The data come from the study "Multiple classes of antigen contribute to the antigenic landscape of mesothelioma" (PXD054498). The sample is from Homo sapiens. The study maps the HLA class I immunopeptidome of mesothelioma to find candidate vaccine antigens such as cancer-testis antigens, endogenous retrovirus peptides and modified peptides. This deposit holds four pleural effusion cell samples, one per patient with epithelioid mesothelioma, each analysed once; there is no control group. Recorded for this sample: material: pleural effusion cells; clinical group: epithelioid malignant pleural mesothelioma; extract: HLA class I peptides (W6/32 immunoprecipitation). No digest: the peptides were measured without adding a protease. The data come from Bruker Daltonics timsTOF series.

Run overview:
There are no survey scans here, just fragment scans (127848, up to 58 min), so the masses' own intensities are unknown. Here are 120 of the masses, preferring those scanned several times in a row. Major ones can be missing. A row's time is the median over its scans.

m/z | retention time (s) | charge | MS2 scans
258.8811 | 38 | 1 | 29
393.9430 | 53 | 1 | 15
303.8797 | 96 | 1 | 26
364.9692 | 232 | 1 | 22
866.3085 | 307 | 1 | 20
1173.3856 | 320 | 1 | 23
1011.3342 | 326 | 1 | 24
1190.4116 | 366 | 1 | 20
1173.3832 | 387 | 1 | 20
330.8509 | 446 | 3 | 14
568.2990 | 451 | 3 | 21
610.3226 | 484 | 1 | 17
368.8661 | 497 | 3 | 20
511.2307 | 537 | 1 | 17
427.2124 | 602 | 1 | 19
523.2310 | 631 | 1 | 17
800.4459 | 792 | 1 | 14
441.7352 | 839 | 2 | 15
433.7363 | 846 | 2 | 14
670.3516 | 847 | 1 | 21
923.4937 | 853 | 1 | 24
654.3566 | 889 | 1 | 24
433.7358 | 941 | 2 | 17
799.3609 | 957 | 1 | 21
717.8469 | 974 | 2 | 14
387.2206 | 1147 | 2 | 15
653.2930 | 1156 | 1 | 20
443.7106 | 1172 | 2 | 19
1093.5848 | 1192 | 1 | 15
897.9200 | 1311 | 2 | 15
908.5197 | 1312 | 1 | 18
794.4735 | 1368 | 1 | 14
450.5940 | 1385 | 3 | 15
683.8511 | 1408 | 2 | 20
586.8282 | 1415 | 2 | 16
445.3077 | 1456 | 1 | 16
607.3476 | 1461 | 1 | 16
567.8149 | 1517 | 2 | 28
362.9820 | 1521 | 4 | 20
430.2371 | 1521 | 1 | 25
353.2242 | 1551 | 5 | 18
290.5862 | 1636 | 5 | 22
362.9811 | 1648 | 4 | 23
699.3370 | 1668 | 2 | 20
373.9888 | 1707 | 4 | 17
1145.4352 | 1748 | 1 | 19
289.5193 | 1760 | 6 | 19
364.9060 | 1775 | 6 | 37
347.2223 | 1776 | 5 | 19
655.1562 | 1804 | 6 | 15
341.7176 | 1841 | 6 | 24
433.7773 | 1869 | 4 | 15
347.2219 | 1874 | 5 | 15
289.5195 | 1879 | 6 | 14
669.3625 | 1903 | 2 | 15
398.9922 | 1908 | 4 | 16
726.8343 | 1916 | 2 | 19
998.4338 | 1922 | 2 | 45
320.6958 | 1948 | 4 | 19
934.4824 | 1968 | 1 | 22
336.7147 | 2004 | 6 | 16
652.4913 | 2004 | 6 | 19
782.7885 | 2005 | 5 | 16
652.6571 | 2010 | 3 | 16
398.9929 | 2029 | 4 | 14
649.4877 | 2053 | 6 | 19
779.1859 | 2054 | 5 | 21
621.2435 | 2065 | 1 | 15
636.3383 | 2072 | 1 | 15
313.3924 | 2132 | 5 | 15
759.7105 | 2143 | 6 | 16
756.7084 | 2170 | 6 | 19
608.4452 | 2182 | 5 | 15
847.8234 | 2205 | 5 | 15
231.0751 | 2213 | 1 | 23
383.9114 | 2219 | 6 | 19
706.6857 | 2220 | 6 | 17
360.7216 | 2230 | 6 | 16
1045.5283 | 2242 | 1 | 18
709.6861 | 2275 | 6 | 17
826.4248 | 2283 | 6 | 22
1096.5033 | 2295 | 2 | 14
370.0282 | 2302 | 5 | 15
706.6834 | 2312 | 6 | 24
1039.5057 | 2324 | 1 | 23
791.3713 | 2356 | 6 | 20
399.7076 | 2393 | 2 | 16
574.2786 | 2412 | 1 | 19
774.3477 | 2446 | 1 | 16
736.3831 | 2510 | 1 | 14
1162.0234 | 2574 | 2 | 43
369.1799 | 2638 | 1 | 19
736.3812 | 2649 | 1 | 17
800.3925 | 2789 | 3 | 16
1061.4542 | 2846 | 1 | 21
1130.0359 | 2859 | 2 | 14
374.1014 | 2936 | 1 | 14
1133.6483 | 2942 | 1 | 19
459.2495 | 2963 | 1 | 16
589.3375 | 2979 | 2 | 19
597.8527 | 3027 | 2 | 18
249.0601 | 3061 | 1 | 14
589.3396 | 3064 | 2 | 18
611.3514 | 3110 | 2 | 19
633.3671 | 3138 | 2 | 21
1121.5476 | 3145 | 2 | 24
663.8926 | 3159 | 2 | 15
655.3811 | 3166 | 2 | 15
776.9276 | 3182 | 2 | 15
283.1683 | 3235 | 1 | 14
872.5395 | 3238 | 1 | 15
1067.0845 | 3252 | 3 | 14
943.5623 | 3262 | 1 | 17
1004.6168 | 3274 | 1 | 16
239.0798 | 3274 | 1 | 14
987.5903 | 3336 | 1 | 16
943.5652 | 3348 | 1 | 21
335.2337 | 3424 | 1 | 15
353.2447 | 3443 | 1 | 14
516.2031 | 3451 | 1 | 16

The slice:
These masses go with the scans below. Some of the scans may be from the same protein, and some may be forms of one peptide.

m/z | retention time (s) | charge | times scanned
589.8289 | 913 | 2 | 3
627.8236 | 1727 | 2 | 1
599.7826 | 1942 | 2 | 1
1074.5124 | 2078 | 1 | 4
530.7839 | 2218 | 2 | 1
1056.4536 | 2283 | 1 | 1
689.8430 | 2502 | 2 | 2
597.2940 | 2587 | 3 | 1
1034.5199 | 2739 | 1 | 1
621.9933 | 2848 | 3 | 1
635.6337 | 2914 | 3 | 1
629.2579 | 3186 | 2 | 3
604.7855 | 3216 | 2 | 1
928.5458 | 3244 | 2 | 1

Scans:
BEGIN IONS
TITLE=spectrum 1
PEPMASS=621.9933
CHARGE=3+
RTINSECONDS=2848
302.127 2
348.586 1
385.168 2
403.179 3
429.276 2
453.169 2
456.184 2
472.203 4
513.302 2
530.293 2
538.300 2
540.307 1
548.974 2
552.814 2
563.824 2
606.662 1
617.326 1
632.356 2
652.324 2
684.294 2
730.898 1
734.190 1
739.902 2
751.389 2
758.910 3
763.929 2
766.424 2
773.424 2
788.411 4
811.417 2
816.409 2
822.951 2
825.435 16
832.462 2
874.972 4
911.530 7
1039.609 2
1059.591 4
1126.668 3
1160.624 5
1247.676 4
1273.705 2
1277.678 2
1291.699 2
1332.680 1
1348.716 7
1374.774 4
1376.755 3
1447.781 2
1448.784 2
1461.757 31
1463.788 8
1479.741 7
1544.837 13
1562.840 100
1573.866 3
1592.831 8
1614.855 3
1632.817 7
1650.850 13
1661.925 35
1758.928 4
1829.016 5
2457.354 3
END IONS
Peak identities: {"1562.840": "y14", "1661.925": "y15", "1461.757": "y13", "825.435": "b15^2", "1544.837": "y14-18", "1592.831": "b14", "1632.817": "b15-17", "1479.741": "b13", "911.530": "y8", "788.411": "b14-17^2", "472.203": "b5-18", "874.972": "y16^2", "1374.774": "y12", "1126.668": "y10", "403.179": "b4", "513.302": "y5", "1273.705": "y11", "816.409": "b15-18^2", "563.824": "y10^2", "1039.609": "y9", "385.168": "b4-18", "773.424": "y14-17^2", "302.127": "b3", "822.951": "y15-17^2"}
Top candidate: DSVTSTFSKLREQLGPV
Estimated confidence: very high, 99%

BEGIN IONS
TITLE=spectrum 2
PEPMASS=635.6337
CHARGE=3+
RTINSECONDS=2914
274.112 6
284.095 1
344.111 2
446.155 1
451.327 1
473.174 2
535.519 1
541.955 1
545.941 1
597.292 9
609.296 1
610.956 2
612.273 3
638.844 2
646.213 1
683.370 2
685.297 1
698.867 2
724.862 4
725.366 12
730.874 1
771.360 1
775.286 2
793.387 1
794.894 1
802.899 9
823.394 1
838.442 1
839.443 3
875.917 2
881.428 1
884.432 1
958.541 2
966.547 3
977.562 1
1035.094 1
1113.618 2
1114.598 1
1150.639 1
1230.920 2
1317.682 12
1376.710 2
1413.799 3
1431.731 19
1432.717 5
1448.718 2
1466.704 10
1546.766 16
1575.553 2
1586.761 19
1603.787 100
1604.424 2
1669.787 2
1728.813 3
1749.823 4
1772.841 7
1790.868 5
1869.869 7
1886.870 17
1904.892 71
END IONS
Peak identities: {"1603.787": "y14", "1904.892": "parent", "1586.761": "y14-17", "1431.731": "y12", "1546.766": "y13", "1317.682": "y11", "725.366": "y6", "597.292": "y15^3", "1772.841": "y15-17", "274.112": "a2", "1432.717": "b12-17", "1749.823": "b15", "966.547": "y8", "612.273": "y5", "1113.618": "y9", "775.286": "b7-17", "473.174": "internal WGDN", "284.095": "b2-18", "838.442": "y7", "793.387": "y14-18^2"}
Top candidate: DWGDNGFFKILRGQDH
Estimated confidence: high, 95%

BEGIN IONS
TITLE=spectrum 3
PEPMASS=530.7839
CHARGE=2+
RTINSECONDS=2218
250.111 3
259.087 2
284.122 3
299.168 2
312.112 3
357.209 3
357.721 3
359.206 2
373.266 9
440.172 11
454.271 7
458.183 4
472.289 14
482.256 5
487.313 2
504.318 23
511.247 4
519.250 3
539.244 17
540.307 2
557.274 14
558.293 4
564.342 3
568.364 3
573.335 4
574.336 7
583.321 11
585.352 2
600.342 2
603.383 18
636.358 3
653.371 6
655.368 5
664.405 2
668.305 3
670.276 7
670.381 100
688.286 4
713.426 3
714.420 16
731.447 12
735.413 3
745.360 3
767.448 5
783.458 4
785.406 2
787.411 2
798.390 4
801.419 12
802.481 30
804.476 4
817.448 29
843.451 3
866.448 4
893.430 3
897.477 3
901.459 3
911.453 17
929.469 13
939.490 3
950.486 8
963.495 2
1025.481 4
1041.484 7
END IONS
Peak identities: {"802.481": "y7", "504.318": "y4", "603.383": "y5", "911.453": "b8-18", "539.244": "b5-18", "714.420": "y6-17", "472.289": "internal VMKL", "929.469": "b8", "731.447": "y6", "440.172": "b4-18", "670.276": "b6-18", "798.390": "b7-18", "688.286": "b6", "458.183": "b4", "312.112": "b3-18", "357.721": "y6-17^2", "259.087": "b2", "359.206": "internal VMK", "299.168": "internal AQV"}
Top candidate: EEAQVMKLL
Estimated confidence: very high, 99%

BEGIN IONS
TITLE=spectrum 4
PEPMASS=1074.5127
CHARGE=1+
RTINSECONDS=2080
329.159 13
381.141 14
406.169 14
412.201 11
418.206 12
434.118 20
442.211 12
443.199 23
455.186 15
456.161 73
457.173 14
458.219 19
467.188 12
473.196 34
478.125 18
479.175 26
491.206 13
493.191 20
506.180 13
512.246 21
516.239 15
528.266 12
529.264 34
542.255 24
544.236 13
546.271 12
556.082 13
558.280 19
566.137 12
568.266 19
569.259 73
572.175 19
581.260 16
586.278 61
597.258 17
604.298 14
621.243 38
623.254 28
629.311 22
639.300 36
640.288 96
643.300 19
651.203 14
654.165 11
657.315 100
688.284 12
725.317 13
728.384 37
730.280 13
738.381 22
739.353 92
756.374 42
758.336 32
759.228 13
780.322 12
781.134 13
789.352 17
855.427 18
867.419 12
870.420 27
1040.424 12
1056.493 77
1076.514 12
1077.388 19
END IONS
Peak identities: {"657.315": "b6", "640.288": "b6-17", "739.353": "b7-17", "1056.493": "parent-18", "569.259": "b5-17", "586.278": "b5", "756.374": "b7", "728.384": "a7", "639.300": "b6-18", "473.196": "b4", "870.420": "b8", "738.381": "b7-18", "629.311": "a6", "558.280": "a5", "458.219": "internal QTDI", "568.266": "b5-18", "455.186": "b4-18", "418.206": "y3"}
Top candidate: QQTDIAVNW
Estimated confidence: very high, 99%

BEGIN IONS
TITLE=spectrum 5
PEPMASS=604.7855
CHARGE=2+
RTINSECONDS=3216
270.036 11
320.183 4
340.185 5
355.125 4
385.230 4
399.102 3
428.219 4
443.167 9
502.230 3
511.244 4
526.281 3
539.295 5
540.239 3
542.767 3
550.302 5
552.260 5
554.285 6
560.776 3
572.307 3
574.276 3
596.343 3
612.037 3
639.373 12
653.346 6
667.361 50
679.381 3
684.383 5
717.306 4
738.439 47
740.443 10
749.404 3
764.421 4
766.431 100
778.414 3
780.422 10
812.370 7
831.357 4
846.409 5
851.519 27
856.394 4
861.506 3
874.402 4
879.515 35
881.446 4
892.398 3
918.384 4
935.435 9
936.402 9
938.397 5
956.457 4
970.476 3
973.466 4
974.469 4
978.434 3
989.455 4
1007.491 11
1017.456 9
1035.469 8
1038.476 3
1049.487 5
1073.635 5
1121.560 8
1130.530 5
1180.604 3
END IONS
Peak identities: none made
Top candidate: unassigned

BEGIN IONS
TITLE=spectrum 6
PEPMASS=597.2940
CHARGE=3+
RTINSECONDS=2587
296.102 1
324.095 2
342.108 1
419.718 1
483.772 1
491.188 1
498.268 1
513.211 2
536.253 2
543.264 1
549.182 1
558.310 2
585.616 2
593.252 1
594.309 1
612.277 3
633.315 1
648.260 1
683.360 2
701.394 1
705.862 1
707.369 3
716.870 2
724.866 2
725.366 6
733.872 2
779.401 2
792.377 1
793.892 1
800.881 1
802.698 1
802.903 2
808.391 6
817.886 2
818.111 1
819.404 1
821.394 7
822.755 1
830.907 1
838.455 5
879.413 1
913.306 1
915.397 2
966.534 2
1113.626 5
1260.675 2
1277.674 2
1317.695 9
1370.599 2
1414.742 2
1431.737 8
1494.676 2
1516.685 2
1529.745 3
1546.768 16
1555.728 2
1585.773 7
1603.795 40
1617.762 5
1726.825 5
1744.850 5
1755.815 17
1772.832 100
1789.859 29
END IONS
Against scan 2, this peptide measures about 115.02 Da lighter. Shared peaks include scan 2's y6, y7, y8, y9, y11, y12, y13 and y14.
Peak identities: {"1603.795": "y14", "1789.859": "parent", "1546.768": "y13", "1317.695": "y11", "1431.737": "y12", "1585.773": "y14-18", "725.366": "y6", "838.455": "y7", "1113.626": "y9", "1617.762": "b14-17", "1529.745": "y13-17", "707.369": "y6-18", "612.277": "y5", "966.534": "y8", "1260.675": "y10", "817.886": "b14^2", "1414.742": "y12-17", "419.718": "y7^2", "793.892": "y14-17^2", "483.772": "y8^2"}
Top candidate: WGDNGFFKILRGQDH
Estimated confidence: very high, 99%

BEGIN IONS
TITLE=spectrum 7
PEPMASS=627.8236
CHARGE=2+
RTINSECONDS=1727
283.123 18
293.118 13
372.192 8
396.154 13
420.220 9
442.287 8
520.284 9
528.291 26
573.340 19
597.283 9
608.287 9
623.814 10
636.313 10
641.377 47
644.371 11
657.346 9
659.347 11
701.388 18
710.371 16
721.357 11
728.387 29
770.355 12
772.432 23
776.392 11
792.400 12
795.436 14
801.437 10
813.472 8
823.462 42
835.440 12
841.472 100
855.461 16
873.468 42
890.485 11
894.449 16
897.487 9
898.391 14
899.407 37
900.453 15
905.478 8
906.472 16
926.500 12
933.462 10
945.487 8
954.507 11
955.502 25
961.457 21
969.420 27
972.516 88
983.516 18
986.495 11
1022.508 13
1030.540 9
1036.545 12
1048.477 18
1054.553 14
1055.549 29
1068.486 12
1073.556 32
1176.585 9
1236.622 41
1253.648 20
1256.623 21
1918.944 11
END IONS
Peak identities: {"841.472": "b9", "972.516": "b10", "823.462": "b9-18", "1073.556": "b11", "728.387": "b8", "1055.549": "b11-18", "955.502": "b10-17", "983.516": "y9", "283.123": "y2", "710.371": "b8-18", "855.461": "y7", "1054.553": "y10", "396.154": "y3-18", "926.500": "y8", "1036.545": "y10-18", "954.507": "b10-18", "813.472": "a9"}
Top candidate: AEAGAKISIMTY
Estimated confidence: very high, 99%

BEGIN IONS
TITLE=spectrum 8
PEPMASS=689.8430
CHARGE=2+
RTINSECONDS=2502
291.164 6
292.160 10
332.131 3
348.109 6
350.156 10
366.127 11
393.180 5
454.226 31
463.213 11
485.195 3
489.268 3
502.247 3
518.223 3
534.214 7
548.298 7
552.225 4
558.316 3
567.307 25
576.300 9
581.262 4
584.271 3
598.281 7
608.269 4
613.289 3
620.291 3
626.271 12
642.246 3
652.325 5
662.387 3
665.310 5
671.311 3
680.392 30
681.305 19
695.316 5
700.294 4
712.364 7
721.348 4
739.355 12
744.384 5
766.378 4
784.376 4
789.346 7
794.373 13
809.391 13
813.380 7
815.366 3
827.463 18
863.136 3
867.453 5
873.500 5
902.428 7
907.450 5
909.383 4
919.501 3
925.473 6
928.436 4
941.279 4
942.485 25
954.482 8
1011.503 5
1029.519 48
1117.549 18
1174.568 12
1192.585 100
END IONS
Peak identities: {"1192.585": "y10", "1029.519": "y9", "454.226": "y4", "680.392": "y6", "567.307": "y5", "942.485": "y8", "827.463": "y7", "794.373": "b7-18", "1174.568": "y10-18", "366.127": "internal YSD", "463.213": "internal SDFL", "292.160": "internal YK", "534.214": "b5-18", "291.164": "y3", "907.450": "b8-18", "652.325": "b11^2", "1011.503": "y9-18", "552.225": "b5", "489.268": "internal DFLL", "662.387": "y6-18"}
Top candidate: SVYSDFLLYKSG
Estimated confidence: very high, 99%

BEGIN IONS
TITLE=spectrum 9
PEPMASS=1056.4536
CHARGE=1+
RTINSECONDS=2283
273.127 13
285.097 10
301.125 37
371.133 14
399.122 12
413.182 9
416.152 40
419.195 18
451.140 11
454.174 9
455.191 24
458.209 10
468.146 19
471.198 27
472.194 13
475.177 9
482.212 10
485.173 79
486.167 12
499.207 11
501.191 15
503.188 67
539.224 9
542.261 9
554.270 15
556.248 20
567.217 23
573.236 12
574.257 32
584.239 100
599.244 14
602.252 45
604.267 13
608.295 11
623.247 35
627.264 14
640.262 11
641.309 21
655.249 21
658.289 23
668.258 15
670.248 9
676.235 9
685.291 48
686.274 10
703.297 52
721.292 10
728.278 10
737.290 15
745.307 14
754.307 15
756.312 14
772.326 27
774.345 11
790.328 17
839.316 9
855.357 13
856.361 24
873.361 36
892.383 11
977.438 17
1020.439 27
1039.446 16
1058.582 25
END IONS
Peak identities: {"584.239": "b5-18", "485.173": "b4-18", "503.188": "b4", "703.297": "b6", "685.291": "b6-18", "602.252": "b5", "416.152": "b3", "301.125": "b2", "873.361": "b8-18", "574.257": "a5", "772.326": "b7-18", "641.309": "y6", "790.328": "b7", "554.270": "y5", "273.127": "a2", "686.274": "b6-17"}
Top candidate: NWDSVTSTF
Estimated confidence: very high, 99%

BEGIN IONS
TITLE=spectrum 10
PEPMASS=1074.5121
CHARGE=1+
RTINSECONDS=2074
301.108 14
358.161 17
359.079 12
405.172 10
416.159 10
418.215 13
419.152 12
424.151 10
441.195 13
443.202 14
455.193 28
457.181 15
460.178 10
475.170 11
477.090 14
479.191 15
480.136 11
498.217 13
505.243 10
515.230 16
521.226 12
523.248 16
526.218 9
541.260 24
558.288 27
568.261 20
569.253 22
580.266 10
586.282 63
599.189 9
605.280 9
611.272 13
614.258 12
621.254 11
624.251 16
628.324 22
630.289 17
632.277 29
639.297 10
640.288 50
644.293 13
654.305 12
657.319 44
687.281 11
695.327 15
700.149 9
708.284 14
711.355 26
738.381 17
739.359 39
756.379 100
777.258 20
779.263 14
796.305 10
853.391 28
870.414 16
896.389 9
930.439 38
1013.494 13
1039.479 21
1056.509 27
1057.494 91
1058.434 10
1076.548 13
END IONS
Same precursor as scan 4 and at about the same time. Recurring here: that scan's b5, b6, b7, b8 and y3.
Peak identities: {"756.379": "b7", "1057.494": "parent-17", "586.282": "b5", "640.288": "b6-17", "657.319": "b6", "739.359": "b7-17", "853.391": "b8-17", "455.193": "b4-18", "558.288": "a5", "1056.509": "parent-18", "569.253": "b5-17", "568.261": "b5-18", "358.161": "b3", "738.381": "b7-18", "870.414": "b8", "418.215": "y3", "639.297": "b6-18"}
Top candidate: QQTDIAVNW
Estimated confidence: very high, 99%

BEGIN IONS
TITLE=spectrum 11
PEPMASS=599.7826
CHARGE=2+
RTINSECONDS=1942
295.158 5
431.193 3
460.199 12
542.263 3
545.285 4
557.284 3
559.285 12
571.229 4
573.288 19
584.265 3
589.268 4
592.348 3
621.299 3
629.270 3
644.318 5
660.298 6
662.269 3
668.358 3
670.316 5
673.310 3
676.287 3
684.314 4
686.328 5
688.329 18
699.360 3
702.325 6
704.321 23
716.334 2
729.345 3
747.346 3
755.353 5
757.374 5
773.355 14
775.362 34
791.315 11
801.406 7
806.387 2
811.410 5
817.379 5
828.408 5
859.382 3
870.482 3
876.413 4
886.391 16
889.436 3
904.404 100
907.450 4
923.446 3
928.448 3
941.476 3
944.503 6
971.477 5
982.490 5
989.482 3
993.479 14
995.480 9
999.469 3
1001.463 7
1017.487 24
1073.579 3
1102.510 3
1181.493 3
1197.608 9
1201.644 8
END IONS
Peak identities: {"904.404": "b8", "775.362": "b7", "1017.487": "b9", "704.321": "b6", "573.288": "b5", "886.391": "b8-18", "460.199": "b4", "295.158": "y2", "686.328": "b6-18", "982.490": "y8", "545.285": "a5", "876.413": "a8", "999.469": "b9-18", "431.193": "internal DIMA", "989.482": "a9"}
Top candidate: SEKDIMAEIY
Estimated confidence: very high, 99%

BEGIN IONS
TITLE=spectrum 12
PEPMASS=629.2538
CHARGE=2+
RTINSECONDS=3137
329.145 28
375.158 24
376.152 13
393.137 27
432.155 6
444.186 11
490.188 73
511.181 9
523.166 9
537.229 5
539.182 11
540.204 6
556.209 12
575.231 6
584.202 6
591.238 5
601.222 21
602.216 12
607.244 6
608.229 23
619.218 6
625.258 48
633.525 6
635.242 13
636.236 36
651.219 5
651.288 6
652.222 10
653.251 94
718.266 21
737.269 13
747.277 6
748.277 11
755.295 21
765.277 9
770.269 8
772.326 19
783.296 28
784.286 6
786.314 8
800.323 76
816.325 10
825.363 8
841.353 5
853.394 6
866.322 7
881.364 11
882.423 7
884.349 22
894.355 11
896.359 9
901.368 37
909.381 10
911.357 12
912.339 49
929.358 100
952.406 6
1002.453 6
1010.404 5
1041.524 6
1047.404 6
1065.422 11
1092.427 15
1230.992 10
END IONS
Peak identities: {"929.358": "b7", "653.251": "b5", "800.323": "b6", "490.188": "b4", "912.339": "b7-17", "625.258": "a5", "901.368": "a7", "636.236": "b5-17", "329.145": "y2", "783.296": "b6-17", "393.137": "internal YND", "375.158": "b3", "772.326": "a6", "1092.427": "b8", "635.242": "b5-18", "911.357": "b7-18", "784.286": "b6-17 iso1", "540.204": "internal NDYF"}
Top candidate: PYNDYFEYF
Estimated confidence: very high, 99%

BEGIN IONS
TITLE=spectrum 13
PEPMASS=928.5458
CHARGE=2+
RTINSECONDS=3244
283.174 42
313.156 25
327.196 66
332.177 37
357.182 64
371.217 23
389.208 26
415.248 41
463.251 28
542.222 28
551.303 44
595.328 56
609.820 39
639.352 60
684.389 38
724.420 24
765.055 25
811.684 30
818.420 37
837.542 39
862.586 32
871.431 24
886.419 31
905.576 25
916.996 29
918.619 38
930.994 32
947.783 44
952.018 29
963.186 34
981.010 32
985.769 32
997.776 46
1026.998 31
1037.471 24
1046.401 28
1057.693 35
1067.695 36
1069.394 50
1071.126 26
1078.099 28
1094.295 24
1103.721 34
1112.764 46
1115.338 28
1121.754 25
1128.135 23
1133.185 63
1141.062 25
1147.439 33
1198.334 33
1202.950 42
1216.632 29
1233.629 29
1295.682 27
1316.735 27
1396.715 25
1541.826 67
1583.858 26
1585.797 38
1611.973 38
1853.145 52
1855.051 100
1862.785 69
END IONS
Peak identities: none made
Top candidate: no reliable match

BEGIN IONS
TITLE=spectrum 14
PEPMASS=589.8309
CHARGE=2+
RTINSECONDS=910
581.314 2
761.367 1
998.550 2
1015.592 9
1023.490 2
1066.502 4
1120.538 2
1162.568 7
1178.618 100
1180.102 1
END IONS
Peak identities: {"581.314": "parent-17^2"}
Top candidate: RSIALTQARY
Estimated confidence: low, 60%
Could also be: another sequence or form (low, 40%)

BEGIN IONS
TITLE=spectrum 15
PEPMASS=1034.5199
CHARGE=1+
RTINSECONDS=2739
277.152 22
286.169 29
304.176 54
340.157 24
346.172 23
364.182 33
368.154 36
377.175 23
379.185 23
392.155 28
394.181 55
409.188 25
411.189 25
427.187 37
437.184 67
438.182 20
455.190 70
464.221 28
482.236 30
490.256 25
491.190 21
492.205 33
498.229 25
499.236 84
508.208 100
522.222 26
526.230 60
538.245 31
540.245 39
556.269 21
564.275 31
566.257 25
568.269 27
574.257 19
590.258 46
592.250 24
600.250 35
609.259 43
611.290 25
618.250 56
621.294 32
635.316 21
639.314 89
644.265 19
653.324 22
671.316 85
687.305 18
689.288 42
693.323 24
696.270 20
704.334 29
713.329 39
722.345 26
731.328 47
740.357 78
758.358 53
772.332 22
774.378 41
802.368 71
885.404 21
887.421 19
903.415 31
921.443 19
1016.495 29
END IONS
Peak identities: {"740.357": "y7-18", "802.368": "b7", "455.190": "internal SYGF", "304.176": "y3", "758.358": "y7", "731.328": "b6", "774.378": "a7", "713.329": "b6-18", "368.154": "internal YGF", "364.182": "b3", "903.415": "b8", "1016.495": "parent-18", "286.169": "y3-18", "566.257": "b5-18", "490.256": "y5-18", "377.175": "internal GFAT", "277.152": "b2", "653.324": "y6-18", "885.404": "b8-18", "921.443": "y8"}
Top candidate: IYSYGFATI
Estimated confidence: very high, 99%

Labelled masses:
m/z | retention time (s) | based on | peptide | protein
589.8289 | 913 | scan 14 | RSIALTQARY (uncertain) | SPTLC1, if the peptide is right
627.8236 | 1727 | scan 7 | AEAGAKISIMTY | APOBEC3G
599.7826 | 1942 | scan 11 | SEKDIMAEIY | CTSB
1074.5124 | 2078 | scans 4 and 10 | QQTDIAVNW | HDAC1
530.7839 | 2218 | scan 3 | EEAQVMKLL | FGR
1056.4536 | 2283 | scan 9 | NWDSVTSTF | APOA1
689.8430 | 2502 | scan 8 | SVYSDFLLYKSG | CTSB
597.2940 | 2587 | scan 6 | WGDNGFFKILRGQDH | CTSB
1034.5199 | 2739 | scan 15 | IYSYGFATI | SPTLC1
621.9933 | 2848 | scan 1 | DSVTSTFSKLREQLGPV | APOA1
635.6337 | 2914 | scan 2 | DWGDNGFFKILRGQDH | CTSB
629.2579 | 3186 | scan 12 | PYNDYFEYF | HDAC1 (or a close relative)
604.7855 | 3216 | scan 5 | unassigned | -
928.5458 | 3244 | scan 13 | unassigned | -

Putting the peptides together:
- Scans 1 and 9: 2 peptides of Apolipoprotein A-I (APOA1, P02647). These scans cover residues 73-91 of its 267 residues.
- Scans 2, 6, 8 and 11: 4 peptides of Cathepsin B (CTSB, P07858). These scans cover residues 235-244, 254-265 and 303-318 of its 339 residues.
- Scans 4, 10 and 12: 2 peptides of Histone deacetylase 1 (HDAC1, Q13547). These scans cover residues 127-135 and 329-337 of its 482 residues. 1 of the peptides could also come from a close relative.